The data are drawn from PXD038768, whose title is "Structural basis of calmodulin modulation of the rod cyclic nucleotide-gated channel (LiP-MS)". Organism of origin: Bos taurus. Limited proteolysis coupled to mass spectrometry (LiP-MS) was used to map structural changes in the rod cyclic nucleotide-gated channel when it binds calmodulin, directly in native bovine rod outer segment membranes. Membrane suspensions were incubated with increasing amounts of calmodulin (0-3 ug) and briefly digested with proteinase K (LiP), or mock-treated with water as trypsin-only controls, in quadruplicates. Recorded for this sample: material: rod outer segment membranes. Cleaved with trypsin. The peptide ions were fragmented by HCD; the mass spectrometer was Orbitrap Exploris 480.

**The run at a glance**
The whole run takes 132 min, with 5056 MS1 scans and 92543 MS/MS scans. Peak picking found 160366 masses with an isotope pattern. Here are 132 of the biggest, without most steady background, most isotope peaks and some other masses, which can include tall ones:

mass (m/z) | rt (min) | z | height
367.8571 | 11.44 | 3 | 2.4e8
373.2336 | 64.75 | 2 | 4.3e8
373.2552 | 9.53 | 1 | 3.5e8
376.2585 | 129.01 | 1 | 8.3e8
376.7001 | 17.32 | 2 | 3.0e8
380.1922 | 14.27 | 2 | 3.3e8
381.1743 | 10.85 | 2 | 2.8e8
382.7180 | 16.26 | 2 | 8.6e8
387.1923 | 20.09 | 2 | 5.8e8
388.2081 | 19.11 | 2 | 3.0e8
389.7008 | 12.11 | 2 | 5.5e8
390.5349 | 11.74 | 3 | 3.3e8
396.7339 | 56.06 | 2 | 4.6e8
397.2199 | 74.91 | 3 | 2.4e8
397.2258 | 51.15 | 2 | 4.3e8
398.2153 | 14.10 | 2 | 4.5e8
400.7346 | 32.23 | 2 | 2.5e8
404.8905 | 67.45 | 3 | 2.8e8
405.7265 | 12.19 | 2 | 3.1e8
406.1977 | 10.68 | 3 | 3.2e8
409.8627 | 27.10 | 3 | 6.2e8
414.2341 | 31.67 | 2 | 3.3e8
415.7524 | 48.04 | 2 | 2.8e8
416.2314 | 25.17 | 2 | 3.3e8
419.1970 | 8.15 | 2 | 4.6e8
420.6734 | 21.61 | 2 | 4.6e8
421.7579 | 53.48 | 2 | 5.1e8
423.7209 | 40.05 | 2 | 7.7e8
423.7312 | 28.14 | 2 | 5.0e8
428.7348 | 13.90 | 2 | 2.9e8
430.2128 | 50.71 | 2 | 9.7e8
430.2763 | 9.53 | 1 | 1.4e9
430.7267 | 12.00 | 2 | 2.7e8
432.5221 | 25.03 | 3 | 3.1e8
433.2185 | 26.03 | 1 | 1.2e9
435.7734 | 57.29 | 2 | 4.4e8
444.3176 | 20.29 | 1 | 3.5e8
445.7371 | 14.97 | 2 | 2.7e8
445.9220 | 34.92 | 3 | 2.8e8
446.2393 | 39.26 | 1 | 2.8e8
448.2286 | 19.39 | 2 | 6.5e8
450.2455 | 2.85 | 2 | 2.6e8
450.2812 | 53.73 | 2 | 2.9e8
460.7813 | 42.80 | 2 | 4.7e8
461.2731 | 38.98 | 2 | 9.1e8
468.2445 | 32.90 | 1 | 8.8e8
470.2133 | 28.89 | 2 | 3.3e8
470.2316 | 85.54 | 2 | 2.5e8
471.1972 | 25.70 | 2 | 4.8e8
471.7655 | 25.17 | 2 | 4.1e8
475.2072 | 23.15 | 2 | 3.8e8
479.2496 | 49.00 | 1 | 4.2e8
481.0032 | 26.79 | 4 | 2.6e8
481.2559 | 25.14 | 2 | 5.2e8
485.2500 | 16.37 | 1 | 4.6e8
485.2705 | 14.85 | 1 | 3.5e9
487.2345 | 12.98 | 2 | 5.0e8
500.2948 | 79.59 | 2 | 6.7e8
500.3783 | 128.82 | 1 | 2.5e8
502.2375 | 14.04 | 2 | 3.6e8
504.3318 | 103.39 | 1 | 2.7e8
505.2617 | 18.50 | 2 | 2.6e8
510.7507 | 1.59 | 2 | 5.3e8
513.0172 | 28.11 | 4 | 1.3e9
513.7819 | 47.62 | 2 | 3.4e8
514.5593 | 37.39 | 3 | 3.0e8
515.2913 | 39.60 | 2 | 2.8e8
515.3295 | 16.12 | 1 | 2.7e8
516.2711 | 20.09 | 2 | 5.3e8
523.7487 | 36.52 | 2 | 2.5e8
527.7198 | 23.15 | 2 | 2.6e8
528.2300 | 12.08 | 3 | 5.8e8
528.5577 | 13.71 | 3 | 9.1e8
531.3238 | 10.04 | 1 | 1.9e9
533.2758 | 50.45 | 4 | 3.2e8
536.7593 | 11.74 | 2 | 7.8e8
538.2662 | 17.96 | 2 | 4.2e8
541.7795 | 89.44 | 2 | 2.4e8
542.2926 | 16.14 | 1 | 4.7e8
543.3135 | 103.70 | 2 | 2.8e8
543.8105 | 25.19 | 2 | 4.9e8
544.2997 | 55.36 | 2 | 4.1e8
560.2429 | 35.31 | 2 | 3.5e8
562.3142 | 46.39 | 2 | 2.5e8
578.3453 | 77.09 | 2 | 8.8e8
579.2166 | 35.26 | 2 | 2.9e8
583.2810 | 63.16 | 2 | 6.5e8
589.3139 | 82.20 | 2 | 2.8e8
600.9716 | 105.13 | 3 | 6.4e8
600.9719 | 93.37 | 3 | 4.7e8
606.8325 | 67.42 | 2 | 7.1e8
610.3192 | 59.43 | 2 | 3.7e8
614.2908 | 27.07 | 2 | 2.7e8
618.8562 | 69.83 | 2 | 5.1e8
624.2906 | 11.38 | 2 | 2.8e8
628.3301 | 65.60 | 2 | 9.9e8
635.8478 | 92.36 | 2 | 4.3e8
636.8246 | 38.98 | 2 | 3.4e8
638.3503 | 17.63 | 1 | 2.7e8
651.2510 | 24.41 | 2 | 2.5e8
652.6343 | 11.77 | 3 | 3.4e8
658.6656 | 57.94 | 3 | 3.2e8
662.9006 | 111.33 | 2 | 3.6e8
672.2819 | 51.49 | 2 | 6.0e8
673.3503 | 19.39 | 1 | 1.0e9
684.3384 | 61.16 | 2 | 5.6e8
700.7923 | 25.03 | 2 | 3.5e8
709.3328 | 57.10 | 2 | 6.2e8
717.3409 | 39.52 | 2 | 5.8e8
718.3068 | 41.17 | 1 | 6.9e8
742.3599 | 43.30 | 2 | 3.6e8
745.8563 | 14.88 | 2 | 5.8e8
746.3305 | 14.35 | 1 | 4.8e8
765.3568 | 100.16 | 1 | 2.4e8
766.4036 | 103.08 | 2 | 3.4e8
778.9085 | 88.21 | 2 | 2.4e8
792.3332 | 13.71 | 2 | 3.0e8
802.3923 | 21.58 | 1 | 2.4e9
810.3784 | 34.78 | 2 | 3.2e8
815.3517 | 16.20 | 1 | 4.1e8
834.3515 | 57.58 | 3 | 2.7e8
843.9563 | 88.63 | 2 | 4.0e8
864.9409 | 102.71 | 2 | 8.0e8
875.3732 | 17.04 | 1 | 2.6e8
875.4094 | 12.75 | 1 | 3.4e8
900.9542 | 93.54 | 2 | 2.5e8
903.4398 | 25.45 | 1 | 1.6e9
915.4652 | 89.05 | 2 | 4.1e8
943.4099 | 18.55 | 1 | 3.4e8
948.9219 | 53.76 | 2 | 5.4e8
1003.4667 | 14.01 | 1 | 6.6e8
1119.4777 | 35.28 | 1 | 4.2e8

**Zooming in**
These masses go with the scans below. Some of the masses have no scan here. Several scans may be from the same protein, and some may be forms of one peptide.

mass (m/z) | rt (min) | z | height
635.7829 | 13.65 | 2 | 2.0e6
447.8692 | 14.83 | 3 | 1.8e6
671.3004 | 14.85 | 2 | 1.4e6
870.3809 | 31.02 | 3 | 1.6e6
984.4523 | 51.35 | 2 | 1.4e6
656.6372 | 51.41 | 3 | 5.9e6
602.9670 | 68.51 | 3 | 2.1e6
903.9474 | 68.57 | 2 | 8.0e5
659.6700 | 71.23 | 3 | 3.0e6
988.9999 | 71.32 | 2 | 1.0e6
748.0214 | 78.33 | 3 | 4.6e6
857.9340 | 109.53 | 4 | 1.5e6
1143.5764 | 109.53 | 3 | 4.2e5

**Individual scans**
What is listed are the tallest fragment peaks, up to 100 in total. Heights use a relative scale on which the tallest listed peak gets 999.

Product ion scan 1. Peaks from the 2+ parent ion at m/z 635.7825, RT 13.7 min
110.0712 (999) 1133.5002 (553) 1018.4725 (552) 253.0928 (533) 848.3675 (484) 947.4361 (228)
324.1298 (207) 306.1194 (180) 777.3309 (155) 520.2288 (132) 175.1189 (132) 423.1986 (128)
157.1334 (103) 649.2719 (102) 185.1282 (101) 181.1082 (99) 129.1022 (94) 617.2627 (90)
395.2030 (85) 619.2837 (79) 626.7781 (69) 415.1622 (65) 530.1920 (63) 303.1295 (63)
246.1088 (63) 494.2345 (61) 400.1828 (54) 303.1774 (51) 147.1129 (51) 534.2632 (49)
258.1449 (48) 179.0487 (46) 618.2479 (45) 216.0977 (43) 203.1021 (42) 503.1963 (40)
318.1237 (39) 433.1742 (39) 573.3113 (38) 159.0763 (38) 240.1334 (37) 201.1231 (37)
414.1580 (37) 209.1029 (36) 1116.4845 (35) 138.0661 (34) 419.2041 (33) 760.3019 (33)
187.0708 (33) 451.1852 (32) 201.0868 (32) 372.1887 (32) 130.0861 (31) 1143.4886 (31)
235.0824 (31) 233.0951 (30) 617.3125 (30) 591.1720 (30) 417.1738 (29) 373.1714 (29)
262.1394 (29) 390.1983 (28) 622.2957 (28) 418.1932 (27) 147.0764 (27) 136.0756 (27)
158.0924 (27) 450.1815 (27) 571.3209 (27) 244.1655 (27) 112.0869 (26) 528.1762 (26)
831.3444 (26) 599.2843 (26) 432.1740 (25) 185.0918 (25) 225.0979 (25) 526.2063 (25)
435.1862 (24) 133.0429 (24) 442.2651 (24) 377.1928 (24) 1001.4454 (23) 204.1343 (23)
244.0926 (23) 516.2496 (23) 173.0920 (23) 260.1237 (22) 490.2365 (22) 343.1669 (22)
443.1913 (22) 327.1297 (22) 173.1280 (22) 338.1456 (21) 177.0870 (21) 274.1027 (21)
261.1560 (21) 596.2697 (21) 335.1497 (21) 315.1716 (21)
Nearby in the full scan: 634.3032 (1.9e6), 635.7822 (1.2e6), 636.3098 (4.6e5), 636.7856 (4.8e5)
Assignment: HDAVAQEGQC(+57.02)R - 0.99
Protein: Ubiquitin carboxyl-terminal hydrolase isozyme L1 (UCHL1, P23356)
Assignments: 110.0712 [imm H], 112.0869 [imm R-17], 133.0429 [imm C(cam)], 158.0924 [y1-17], 159.0763 [internal DA-28], 175.1189 [y1], 187.0708 [internal DA], 225.0979 [a2], 235.0824 [b2-18], 253.0928 [b2], 306.1194 [b3-18], 318.1237 [y2-17], 324.1298 [b3], 335.1497 [y2], 395.2030 [a4], 423.1986 [b4], 443.1913 [internal QEGQ], 494.2345 [b5], 520.2288 [y4], 622.2957 [b6], 626.7781 [prec-18(2+)], 649.2719 [y5], 760.3019 [y6-17], 777.3309 [y6], 831.3444 [y7-17], 848.3675 [y7], 947.4361 [y8], 1001.4454 [y9-17], 1018.4725 [y9], 1133.5002 [y10]

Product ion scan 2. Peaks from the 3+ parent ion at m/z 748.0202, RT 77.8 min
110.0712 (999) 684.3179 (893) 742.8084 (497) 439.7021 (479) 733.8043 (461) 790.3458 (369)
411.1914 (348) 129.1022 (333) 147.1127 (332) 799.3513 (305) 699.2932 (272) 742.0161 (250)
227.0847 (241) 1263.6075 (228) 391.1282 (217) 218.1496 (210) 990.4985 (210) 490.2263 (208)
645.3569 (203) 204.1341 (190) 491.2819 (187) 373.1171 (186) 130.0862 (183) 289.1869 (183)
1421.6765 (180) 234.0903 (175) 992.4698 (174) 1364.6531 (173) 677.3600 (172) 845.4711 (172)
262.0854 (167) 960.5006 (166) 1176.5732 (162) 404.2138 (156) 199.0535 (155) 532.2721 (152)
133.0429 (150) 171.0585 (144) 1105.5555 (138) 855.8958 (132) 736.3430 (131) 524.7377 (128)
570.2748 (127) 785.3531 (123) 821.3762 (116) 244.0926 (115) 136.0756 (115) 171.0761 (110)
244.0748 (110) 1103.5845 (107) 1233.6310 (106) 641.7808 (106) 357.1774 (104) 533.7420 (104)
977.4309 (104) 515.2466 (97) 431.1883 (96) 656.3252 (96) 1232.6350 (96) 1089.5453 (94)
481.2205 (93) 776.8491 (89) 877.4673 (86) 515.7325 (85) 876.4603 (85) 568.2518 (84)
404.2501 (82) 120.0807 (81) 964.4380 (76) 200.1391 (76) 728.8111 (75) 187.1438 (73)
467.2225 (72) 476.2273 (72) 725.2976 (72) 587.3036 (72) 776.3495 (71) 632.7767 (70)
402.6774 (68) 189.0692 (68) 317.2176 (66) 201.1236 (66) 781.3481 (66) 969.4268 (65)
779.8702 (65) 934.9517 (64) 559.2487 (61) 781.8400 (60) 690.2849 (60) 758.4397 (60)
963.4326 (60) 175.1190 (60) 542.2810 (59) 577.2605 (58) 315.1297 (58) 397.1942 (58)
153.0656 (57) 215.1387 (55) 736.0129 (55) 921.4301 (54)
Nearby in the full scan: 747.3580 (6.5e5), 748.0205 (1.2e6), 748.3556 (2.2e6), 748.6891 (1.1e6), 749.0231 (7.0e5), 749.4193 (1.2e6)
Assignment: unidentified

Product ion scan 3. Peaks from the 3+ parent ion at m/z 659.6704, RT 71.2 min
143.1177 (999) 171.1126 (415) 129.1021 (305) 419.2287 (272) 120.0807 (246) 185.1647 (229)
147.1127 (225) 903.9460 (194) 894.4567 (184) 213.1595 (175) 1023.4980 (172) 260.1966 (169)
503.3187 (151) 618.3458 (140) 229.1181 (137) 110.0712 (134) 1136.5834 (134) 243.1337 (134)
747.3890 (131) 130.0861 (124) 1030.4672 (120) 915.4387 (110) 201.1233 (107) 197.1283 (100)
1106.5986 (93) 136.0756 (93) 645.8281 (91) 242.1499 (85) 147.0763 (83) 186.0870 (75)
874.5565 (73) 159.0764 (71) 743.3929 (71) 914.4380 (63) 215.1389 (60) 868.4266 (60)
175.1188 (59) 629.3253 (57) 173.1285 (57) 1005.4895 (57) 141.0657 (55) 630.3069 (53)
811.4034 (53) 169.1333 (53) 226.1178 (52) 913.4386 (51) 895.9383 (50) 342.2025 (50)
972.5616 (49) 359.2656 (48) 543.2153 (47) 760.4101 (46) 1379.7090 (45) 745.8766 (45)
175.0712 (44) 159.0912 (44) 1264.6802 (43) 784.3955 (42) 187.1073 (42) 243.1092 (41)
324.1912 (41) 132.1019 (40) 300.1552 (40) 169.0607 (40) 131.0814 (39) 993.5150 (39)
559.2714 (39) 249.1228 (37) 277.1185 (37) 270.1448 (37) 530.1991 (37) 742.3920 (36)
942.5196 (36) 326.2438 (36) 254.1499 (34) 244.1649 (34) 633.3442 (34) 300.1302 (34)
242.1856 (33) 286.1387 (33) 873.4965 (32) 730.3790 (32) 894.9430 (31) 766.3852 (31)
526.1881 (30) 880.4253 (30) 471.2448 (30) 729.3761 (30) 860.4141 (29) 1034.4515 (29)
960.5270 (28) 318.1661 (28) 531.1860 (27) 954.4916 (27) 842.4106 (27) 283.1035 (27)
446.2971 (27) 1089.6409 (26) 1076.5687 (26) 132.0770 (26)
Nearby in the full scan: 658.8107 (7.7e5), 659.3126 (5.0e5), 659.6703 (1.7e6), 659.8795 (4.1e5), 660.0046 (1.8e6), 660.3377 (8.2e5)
Assignment: AVANNQDKLEFEDGSVLK - 0.99
Protein: Ubiquitin carboxyl-terminal hydrolase isozyme L1 (UCHL1, P23356)
Assignments: 120.0807 [imm F], 129.1021 [y1-18], 130.0861 [y1-17], 143.1177 [a2], 147.1127 [y1], 171.1126 [b2], 185.1647 [internal VL-28], 186.0870 [internal AN], 187.1073 [internal SV], 213.1595 [internal VL], 215.1389 [y4-17(2+)], 242.1499 [b3], 242.1856 [y2-18], 243.1092 [internal NQ], 243.1337 [internal LE], 249.1228 [internal EF-28], 260.1966 [y2], 277.1185 [internal EF], 300.1302 [internal ANN], 359.2656 [y3], 446.2971 [y4], 503.3187 [y5], 618.3458 [y6], 729.3761 [y7-18], 745.8766 [y13-17(2+)], 747.3890 [y7], 811.4034 [y14(2+)], 868.4266 [y15(2+)], 894.4567 [y8], 894.9430 [y16-18(2+)], 903.9460 [y16(2+)], 954.4916 [b9], 1005.4895 [y9-18], 1023.4980 [y9], 1136.5834 [y10], 1264.6802 [y11], 1379.7090 [y12]

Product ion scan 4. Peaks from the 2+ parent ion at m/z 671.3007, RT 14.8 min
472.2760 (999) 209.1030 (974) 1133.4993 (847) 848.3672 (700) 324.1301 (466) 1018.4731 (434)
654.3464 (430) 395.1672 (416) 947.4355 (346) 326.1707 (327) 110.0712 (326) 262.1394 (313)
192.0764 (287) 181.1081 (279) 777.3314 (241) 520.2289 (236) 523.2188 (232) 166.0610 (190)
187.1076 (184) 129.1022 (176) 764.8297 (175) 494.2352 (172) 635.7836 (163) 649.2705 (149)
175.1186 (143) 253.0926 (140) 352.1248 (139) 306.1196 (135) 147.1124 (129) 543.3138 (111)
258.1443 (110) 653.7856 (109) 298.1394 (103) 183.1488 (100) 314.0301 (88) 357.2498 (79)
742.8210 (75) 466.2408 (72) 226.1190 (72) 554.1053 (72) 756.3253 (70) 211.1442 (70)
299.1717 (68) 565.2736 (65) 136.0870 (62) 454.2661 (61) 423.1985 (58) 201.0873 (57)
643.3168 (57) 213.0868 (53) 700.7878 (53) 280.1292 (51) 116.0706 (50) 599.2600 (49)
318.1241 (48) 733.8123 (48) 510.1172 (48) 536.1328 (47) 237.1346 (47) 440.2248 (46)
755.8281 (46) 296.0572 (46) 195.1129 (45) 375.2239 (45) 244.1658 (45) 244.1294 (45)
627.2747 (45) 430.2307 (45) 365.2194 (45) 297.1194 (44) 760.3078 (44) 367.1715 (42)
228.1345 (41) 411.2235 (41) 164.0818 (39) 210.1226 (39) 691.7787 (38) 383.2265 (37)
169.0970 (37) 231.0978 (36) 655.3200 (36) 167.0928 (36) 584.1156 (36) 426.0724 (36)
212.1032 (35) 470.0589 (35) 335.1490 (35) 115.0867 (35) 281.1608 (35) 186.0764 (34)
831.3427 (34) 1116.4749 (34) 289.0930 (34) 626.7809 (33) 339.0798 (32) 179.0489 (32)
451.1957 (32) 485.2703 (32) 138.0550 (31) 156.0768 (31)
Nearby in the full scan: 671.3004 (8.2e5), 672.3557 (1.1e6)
Compared with scan 1, the neutral mass is about 71.04 Da heavier. Shared peaks include scan 1's y2, y4, y5, y6, y7, y8, y9 and y10. Moved by the same mass: that scan's b2 to 324.1301 (b3 here), b3 to 395.1672 (b4 here), b4 to 494.2352 (b5 here), b5 to 565.2736 (b6 here).
Assignment: AHDAVAQEGQC(+57.02)R - 0.99
Protein: Ubiquitin carboxyl-terminal hydrolase isozyme L1 (UCHL1, P23356)
Assignments: 110.0712 [imm H], 175.1186 [y1], 181.1081 [a2], 209.1030 [b2], 253.0926 [internal HD], 299.1717 [internal VAQ], 306.1196 [b3-18], 318.1241 [y2-17], 324.1301 [b3], 335.1490 [y2], 367.1715 [a4], 395.1672 [b4], 423.1985 [internal HDAV], 466.2408 [a5], 494.2352 [b5], 520.2289 [y4], 565.2736 [b6], 626.7809 [y11-18(2+)], 627.2747 [y11-17(2+)], 635.7836 [y11(2+)], 649.2705 [y5], 760.3078 [y6-17], 777.3314 [y6], 831.3427 [y7-17], 848.3672 [y7], 947.4355 [y8], 1018.4731 [y9], 1116.4749 [y10-17], 1133.4993 [y10]

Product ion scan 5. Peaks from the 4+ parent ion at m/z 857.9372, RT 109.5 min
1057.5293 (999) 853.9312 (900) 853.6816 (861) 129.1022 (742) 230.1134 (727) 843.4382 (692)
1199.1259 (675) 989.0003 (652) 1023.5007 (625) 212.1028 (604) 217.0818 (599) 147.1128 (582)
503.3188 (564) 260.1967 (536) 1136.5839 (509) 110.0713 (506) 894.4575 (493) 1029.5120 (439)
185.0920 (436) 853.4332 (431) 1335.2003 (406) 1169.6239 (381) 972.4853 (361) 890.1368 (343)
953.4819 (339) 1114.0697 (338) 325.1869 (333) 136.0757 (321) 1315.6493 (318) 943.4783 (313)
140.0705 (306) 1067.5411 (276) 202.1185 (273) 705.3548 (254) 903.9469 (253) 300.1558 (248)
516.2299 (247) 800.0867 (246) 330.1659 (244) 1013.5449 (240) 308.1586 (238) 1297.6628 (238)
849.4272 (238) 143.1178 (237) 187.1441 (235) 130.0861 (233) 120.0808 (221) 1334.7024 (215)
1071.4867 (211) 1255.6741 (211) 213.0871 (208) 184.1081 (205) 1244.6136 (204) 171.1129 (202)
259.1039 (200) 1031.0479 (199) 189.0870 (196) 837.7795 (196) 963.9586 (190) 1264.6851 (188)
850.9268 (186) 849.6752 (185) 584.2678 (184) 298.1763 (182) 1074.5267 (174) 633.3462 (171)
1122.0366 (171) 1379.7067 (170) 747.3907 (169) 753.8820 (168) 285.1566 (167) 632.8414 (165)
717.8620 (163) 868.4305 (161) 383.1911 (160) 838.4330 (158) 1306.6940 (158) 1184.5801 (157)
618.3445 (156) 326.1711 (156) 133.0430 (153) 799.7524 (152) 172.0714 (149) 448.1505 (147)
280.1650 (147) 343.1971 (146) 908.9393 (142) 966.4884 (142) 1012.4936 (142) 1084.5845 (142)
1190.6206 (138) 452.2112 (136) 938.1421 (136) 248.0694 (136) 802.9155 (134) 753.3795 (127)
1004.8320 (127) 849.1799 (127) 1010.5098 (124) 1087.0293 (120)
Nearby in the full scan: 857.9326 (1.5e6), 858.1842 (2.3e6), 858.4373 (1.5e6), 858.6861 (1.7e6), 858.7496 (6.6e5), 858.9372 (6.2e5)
Relative to scan 3, the neutral mass is about 1451.73 Da heavier. Shared peaks include scan 3's y7, y8, y9, y10, y11, y12, y15(2+) and y16(2+).
Assignment: QTIGNSC(+57.02)GTIGLIHAVANNQDKLEFEDGSVLK - 0.99
Protein: Ubiquitin carboxyl-terminal hydrolase isozyme L1 (UCHL1, P23356)
Assignments: 110.0713 [imm H], 120.0808 [imm F], 129.1022 [y1-18], 130.0861 [y1-17], 133.0430 [imm C(cam)], 143.1178 [internal IG-28], 147.1128 [y1], 171.1129 [internal IG], 172.0714 [internal GN], 202.1185 [a2], 212.1028 [b2-18], 213.0871 [b2-17], 230.1134 [b2], 248.0694 [internal SC(+57.02)], 259.1039 [internal GNS], 260.1967 [y2], 285.1566 [internal IGN], 325.1869 [b3-18], 326.1711 [b3-17], 343.1971 [b3], 383.1911 [b4-17], 503.3188 [y5], 584.2678 [b6-17], 618.3445 [y6], 632.8414 [y11(2+)], 633.3462 [y11(2+) 13C], 705.3548 [y19(3+)], 717.8620 [b14-18(2+)], 747.3907 [y7], 753.3795 [b15-18(2+)], 753.8820 [b15-18(2+) 13C], 799.7524 [y22(3+)], 800.0867 [y22(3+) 13C], 802.9155 [b16-18(2+)], 838.4330 [b17-18(2+)], 853.4332 [prec-18(4+)], 853.6816 [prec-17(4+)], 853.9312 [prec-17(4+) 13C], 868.4305 [y15(2+)], 890.1368 [y25(3+)], 894.4575 [y8], 903.9469 [y16(2+)], 943.4783 [y26(3+)], 953.4819 [y17(2+)], 972.4853 [y27(3+)], 989.0003 [y18(2+)], 1010.5098 [y28(3+)], 1023.5007 [y9], 1029.5120 [y29(3+)], 1057.5293 [y19(2+)], 1071.4867 [b11-18], 1114.0697 [y20(2+)], 1136.5839 [y10], 1184.5801 [b12-18], 1190.6206 [y22-17(2+)], 1199.1259 [y22(2+)], 1255.6741 [y23(2+)], 1264.6851 [y11], 1297.6628 [b13-18], 1334.7024 [y25(2+)], 1335.2003 [y25(2+) 13C], 1379.7067 [y12]
Further peaks fit a co-eluting peptide: SEIADIQDGAGSLAC(+57.02)AGLPHDLSFK, charge 3, m/z 858.08; its peaks: 217.0818 [b2], 330.1659 [b3], 516.2299 [b5], 843.4382 [y7], 1013.5449 [y9], 1084.5845 [y10], 1244.6136 [y11], 1315.6493 [y12]

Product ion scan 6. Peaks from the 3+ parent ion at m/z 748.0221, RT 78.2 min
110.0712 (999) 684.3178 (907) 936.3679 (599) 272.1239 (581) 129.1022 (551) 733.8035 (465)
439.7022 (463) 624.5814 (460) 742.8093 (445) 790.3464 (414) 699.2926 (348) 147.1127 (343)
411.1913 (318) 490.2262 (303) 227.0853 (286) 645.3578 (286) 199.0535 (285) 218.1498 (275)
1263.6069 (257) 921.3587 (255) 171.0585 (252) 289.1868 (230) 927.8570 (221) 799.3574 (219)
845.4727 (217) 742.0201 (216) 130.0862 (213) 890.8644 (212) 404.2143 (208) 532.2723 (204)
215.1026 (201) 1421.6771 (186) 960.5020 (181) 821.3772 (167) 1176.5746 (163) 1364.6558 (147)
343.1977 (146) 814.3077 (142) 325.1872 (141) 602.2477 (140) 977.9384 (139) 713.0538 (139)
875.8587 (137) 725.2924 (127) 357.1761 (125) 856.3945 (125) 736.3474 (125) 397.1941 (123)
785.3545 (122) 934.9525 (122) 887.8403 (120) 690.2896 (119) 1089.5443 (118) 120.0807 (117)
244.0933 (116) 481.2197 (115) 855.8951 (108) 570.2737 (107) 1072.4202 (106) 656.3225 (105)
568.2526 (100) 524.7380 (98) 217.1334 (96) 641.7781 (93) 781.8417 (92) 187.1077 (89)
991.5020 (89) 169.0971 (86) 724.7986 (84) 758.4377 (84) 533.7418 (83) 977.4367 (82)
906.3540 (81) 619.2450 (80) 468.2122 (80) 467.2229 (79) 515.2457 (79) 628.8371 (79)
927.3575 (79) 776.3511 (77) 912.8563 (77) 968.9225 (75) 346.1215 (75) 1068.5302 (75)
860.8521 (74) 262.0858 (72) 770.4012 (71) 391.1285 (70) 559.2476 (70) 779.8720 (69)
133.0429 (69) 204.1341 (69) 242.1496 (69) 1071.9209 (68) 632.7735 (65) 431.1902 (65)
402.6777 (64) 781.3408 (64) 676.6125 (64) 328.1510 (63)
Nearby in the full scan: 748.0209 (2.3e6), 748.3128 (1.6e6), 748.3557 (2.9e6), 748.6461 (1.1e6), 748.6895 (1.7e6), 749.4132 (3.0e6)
Assignment: no reliable match

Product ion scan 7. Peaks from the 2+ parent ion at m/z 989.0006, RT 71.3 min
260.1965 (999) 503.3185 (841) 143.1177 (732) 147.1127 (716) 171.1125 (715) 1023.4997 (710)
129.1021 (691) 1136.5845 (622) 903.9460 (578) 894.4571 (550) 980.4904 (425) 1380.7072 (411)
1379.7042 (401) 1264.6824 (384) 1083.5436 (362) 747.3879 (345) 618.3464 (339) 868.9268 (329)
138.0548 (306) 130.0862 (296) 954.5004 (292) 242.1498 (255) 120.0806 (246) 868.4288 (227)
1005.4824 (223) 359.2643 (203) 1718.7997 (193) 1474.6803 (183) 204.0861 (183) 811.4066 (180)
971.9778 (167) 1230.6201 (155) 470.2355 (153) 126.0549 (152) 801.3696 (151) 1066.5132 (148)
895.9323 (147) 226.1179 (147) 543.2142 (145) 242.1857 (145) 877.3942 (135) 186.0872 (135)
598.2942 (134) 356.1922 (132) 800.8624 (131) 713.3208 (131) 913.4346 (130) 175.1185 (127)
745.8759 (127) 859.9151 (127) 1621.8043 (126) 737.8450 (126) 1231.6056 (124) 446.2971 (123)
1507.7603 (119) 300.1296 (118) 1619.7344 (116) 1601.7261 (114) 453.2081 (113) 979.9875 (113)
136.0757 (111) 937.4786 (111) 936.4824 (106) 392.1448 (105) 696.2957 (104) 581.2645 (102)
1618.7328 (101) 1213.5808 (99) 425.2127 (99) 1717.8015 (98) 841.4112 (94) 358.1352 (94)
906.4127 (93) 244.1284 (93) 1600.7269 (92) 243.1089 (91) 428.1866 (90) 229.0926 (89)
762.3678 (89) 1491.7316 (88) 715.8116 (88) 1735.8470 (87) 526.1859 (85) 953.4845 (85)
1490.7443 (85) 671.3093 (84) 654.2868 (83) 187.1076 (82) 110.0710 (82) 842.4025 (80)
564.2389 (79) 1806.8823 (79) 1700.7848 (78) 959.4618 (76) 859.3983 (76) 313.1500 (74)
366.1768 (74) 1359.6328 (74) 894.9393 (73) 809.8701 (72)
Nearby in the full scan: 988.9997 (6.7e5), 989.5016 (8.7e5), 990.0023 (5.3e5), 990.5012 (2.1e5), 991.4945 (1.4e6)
The same neutral mass as scan 3, in a different charge state and at about the same time. The peaks in common include scan 3's y8, y9, y10, y11, y12, y14(2+), y15(2+) and y16(2+).
Assignment: AVANNQDKLEFEDGSVLK - 0.99
Protein: Ubiquitin carboxyl-terminal hydrolase isozyme L1 (UCHL1, P23356)
Assignments: 120.0806 [imm F], 129.1021 [y1-18], 130.0862 [y1-17], 143.1177 [a2], 147.1127 [y1], 171.1125 [b2], 186.0872 [internal AN], 187.1076 [internal SV], 229.0926 [internal NN], 242.1498 [b3], 242.1857 [y2-18], 243.1089 [internal NQ], 244.1284 [internal DK], 260.1965 [y2], 300.1296 [internal ANN], 356.1922 [b4], 358.1352 [internal NQD], 359.2643 [y3], 392.1448 [internal FED], 428.1866 [internal ANNQ], 446.2971 [y4], 453.2081 [b5-17], 470.2355 [b5], 503.3185 [y5], 581.2645 [b6-17], 598.2942 [b6], 618.3464 [y6], 696.2957 [b7-17], 713.3208 [b7], 737.8450 [b13(2+)], 745.8759 [y13-17(2+)], 747.3879 [y7], 800.8624 [b15-18(2+)], 801.3696 [b15-18(2+) 13C], 809.8701 [b15(2+)], 811.4066 [y14(2+)], 841.4112 [b8], 859.3983 [b16(2+)], 859.9151 [y15-17(2+)], 868.4288 [y15(2+)], 868.9268 [y15(2+) 13C], 894.4571 [y8], 894.9393 [y16-18(2+)], 903.9460 [y16(2+)], 936.4824 [b9-18], 937.4786 [b9-17], 953.4845 [y17(2+)], 954.5004 [b9], 979.9875 [prec-18(2+)], 980.4904 [prec-17(2+)], 1005.4824 [y9-18], 1023.4997 [y9], 1066.5132 [b10-17], 1083.5436 [b10], 1136.5845 [y10], 1213.5808 [b11-17], 1230.6201 [b11], 1264.6824 [y11], 1379.7042 [y12], 1380.7072 [y12 13C], 1474.6803 [b13], 1490.7443 [y13-17], 1507.7603 [y13], 1600.7269 [b15-18], 1601.7261 [b15-18 13C], 1618.7328 [b15], 1619.7344 [b15 13C], 1621.8043 [y14], 1700.7848 [b16-17], 1717.8015 [b16], 1718.7997 [b16 13C], 1735.8470 [y15], 1806.8823 [y16]

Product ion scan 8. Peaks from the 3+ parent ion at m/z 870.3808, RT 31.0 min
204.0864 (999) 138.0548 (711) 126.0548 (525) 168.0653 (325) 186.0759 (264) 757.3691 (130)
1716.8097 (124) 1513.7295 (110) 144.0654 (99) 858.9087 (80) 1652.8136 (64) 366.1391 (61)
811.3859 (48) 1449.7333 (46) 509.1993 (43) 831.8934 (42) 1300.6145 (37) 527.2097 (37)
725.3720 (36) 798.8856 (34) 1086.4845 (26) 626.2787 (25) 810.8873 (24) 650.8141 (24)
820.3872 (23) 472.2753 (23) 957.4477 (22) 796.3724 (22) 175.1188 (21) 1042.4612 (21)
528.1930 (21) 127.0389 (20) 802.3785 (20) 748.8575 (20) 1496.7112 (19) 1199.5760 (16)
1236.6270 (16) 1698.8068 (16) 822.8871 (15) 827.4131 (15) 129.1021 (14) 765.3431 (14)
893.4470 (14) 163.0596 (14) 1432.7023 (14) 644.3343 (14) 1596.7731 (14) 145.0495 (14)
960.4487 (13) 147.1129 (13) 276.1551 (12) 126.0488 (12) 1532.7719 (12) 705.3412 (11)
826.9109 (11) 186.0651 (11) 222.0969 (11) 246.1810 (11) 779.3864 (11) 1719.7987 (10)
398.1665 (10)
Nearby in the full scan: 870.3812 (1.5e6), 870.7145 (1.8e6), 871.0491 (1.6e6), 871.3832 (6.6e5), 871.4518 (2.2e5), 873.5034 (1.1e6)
Assignment: N(+1095.40)VTLEHSNM(+15.99)PVEK - 0.90
Protein: a variant or close relative of Embigin (EMB, A0AAA9SGX1)
Assignments: 129.1021 [y1-18], 138.0548 [HexNAc fragment oxonium], 144.0654 [HexNAc fragment oxonium], 147.1129 [y1], 168.0653 [HexNAc-2H2O oxonium], 186.0759 [HexNAc-H2O oxonium], 204.0864 [HexNAc oxonium], 276.1551 [y2], 366.1391 [HexHexNAc oxonium], 472.2753 [y4], 528.1930 [Hex2HexNAc oxonium], 650.8141 [y11(2+)], 757.3691 [Y0(2+)], 802.3785 [y7-18], 820.3872 [y7], 858.9087 [Y1(2+)], 893.4470 [y8-64], 957.4477 [y8], 960.4487 [Y2(2+)], 1042.4612 [b9], 1086.4845 [y9], 1199.5760 [y10], 1236.6270 [y11-64], 1300.6145 [y11], 1513.7295 [Y0], 1716.8097 [Y1]

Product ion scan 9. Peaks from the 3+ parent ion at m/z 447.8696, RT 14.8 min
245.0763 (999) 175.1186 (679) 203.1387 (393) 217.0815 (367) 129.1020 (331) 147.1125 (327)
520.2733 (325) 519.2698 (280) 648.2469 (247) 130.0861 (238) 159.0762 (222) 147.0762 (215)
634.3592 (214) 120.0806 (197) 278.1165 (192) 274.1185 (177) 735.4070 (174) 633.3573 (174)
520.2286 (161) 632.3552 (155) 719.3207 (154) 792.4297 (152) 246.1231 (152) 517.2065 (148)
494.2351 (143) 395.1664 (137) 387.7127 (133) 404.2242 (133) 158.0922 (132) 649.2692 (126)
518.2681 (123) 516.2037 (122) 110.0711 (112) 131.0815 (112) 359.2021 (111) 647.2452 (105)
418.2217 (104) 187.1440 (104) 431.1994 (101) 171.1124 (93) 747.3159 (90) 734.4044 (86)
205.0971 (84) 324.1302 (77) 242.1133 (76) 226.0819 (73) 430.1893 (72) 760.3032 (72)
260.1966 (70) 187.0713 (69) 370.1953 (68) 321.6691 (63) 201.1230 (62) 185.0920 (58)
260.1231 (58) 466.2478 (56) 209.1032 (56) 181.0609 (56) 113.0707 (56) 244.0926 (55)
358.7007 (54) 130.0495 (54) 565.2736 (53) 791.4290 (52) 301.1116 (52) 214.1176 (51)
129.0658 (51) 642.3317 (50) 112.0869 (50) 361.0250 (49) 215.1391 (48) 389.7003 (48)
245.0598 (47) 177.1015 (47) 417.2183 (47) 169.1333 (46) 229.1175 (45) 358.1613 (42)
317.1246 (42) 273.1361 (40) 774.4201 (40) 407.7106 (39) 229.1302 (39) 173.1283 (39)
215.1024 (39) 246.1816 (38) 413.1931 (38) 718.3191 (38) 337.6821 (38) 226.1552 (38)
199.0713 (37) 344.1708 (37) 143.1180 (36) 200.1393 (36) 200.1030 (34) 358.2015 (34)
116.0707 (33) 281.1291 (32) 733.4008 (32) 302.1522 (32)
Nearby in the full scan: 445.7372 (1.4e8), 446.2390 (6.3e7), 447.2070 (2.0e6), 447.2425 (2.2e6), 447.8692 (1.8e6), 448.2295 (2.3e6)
Same neutral mass as scan 4, at another charge and at about the same time. Shared peaks include scan 4's b2, b3, b4, b5, b6, y1, y4 and y5.
Assignment: AHDAVAQEGQC(+57.02)R - 0.99
Protein: Ubiquitin carboxyl-terminal hydrolase isozyme L1 (UCHL1, P23356)
Assignments: 110.0711 [imm H], 112.0869 [imm R-17], 158.0922 [y1-17], 175.1186 [y1], 209.1032 [b2], 324.1302 [b3], 395.1664 [b4], 431.1994 [b9-18(2+)], 494.2351 [b5], 520.2286 [y4], 565.2736 [b6], 649.2692 [y5], 760.3032 [y6-17]

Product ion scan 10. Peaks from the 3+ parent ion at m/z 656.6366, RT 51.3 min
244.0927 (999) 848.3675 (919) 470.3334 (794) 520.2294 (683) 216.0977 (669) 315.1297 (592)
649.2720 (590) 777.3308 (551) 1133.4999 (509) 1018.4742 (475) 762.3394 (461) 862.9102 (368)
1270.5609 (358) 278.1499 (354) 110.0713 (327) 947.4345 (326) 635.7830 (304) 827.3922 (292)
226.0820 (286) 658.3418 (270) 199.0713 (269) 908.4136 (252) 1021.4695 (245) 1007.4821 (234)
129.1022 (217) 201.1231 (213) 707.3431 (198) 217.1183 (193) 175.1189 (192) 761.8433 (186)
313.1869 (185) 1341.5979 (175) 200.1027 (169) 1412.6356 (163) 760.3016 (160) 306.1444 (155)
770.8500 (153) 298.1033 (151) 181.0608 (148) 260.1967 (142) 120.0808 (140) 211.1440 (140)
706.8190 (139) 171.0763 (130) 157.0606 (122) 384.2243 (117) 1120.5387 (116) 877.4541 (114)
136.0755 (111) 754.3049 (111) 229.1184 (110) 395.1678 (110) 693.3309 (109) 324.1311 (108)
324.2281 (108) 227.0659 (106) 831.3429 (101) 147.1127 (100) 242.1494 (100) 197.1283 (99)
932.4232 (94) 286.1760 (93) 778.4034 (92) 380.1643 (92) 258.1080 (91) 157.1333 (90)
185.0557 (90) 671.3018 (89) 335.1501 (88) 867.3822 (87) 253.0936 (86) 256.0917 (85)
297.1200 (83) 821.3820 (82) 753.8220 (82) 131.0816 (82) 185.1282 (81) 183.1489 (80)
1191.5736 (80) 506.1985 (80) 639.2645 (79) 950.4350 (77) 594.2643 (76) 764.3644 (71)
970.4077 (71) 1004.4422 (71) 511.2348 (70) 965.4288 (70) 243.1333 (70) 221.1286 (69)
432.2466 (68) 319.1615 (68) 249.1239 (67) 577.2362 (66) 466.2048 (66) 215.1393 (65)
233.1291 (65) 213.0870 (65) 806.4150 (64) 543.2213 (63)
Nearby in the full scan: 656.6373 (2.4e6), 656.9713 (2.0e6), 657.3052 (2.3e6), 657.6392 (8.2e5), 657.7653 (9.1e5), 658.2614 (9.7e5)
Compared with scan 9, this peptide measures about 626.30 Da heavier. The peaks in common include scan 9's y1, y4 and y5. Moved by the same mass: that scan's b3 to 950.4350 (b9 here), b4 to 1021.4695 (b10 here), b5 to 1120.5387 (b11 here), b6 to 1191.5736 (b12 here).
Assignment: NEAIQAAHDAVAQEGQC(+57.02)R - 0.99
Protein: Ubiquitin carboxyl-terminal hydrolase isozyme L1 (UCHL1, P23356)
Assignments: 110.0713 [imm H], 157.1333 [internal AI-28], 175.1189 [y1], 185.1282 [internal AI], 200.1027 [internal QA], 216.0977 [a2], 226.0820 [b2-18], 227.0659 [b2-17], 242.1494 [internal IQ], 244.0927 [b2], 253.0936 [internal HD], 258.1080 [internal QE], 297.1200 [b3-18], 298.1033 [b3-17], 313.1869 [internal AIQ], 315.1297 [b3], 324.1311 [internal AHD], 335.1501 [y2], 380.1643 [y6-18(2+)], 384.2243 [internal AIQA], 395.1678 [internal AAHD], 511.2348 [b10(2+)], 520.2294 [y4], 635.7830 [y11(2+)], 649.2720 [y5], 671.3018 [y12(2+)], 706.8190 [y13(2+)], 760.3016 [y6-17], 761.8433 [y14-18(2+)], 762.3394 [y14-17(2+)], 770.8500 [y14(2+)], 777.3308 [y6], 827.3922 [y15(2+)], 831.3429 [y7-17], 848.3675 [y7], 862.9102 [y16(2+)], 932.4232 [b9-18], 947.4345 [y8], 950.4350 [b9], 1004.4422 [b10-17], 1018.4742 [y9], 1021.4695 [b10], 1120.5387 [b11], 1133.4999 [y10], 1191.5736 [b12], 1270.5609 [y11], 1341.5979 [y12], 1412.6356 [y13]

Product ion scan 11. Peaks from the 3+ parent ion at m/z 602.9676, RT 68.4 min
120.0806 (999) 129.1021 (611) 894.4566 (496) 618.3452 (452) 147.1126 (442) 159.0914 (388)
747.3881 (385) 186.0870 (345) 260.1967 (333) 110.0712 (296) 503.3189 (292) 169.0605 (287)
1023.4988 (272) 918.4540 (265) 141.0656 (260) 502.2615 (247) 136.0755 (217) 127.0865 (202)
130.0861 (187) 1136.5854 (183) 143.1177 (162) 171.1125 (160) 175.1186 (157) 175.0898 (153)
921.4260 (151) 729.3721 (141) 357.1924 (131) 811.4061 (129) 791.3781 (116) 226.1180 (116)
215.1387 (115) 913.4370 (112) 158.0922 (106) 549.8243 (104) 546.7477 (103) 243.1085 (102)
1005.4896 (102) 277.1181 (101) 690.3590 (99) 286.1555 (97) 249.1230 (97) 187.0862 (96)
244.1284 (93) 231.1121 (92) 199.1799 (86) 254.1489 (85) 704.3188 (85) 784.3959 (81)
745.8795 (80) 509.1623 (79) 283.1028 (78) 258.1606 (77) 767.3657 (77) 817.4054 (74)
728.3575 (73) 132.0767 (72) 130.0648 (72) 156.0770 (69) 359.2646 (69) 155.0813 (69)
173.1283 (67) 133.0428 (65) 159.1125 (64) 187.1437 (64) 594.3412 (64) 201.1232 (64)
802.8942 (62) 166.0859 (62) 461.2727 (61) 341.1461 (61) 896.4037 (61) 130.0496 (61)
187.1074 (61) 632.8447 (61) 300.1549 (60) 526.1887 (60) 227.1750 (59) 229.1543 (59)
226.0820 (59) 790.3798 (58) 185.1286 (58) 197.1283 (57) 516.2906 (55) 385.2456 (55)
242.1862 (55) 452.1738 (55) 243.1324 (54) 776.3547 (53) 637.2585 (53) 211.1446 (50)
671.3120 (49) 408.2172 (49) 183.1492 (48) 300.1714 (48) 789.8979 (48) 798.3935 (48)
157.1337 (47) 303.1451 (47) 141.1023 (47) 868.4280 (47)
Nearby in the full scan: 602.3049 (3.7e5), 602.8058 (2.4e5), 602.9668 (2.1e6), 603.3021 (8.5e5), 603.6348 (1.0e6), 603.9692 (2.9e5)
Against scan 7, the neutral mass is about 170.11 Da lighter. Shared peaks include scan 7's y5, y6, y7, y8, y9, y10, y14(2+) and y15(2+). Shifted by that mass: scan 7's b4 to 186.0870 (b2 here), b8 to 671.3120 (b6 here), b9 to 784.3959 (b7 here), b10 to 913.4370 (b8 here).
Assignment: ANNQDKLEFEDGSVLK - 0.99
Protein: Ubiquitin carboxyl-terminal hydrolase isozyme L1 (UCHL1, P23356)
Assignments: 120.0806 [imm F], 129.1021 [y1-18], 130.0861 [y1-17], 147.1126 [y1], 158.0922 [a2], 159.1125 [internal SV-28], 169.0605 [b2-17], 186.0870 [b2], 187.1074 [internal SV], 215.1387 [y4-17(2+)], 242.1862 [y2-18], 243.1085 [internal NQ], 243.1324 [internal LE], 244.1284 [internal DK], 249.1230 [internal EF-28], 260.1967 [y2], 277.1181 [internal EF], 283.1028 [b3-17], 359.2646 [y3], 503.3189 [y5], 526.1887 [b5-17], 618.3452 [y6], 632.8447 [y11(2+)], 671.3120 [b6], 690.3590 [y12(2+)], 729.3721 [y7-18], 745.8795 [y13-17(2+)], 747.3881 [y7], 767.3657 [b7-17], 784.3959 [b7], 802.8942 [y14-17(2+)], 811.4061 [y14(2+)], 868.4280 [y15(2+)], 894.4566 [y8], 896.4037 [b8-17], 913.4370 [b8], 1005.4896 [y9-18], 1023.4988 [y9], 1136.5854 [y10]

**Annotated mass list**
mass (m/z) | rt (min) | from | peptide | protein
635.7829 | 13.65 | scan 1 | HDAVAQEGQC(+57.02)R | UCHL1
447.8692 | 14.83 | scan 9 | AHDAVAQEGQC(+57.02)R | UCHL1
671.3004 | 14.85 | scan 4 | AHDAVAQEGQC(+57.02)R | UCHL1
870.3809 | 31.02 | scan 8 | N(+1095.40)VTLEHSNM(+15.99)PVEK | a variant or close relative of EMB
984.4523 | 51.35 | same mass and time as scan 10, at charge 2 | NEAIQAAHDAVAQEGQC(+57.02)R | UCHL1
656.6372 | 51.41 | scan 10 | NEAIQAAHDAVAQEGQC(+57.02)R | UCHL1
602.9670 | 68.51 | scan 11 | ANNQDKLEFEDGSVLK | UCHL1
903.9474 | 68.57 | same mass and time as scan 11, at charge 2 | ANNQDKLEFEDGSVLK | UCHL1
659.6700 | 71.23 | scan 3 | AVANNQDKLEFEDGSVLK | UCHL1
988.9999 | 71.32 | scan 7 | AVANNQDKLEFEDGSVLK | UCHL1
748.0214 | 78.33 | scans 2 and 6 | unlabelled | -
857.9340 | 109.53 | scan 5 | QTIGNSC(+57.02)GTIGLIHAVANNQDKLEFEDGSVLK | UCHL1
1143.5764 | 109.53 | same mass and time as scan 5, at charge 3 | QTIGNSC(+57.02)GTIGLIHAVANNQDKLEFEDGSVLK | UCHL1

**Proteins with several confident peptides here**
- Scans 1, 3, 4, 5, 7, 9, 10 and 11: 6 peptides of Ubiquitin carboxyl-terminal hydrolase isozyme L1 (UCHL1, P23356). These scans cover residues 113-144 and 165-182 of its 252 residues.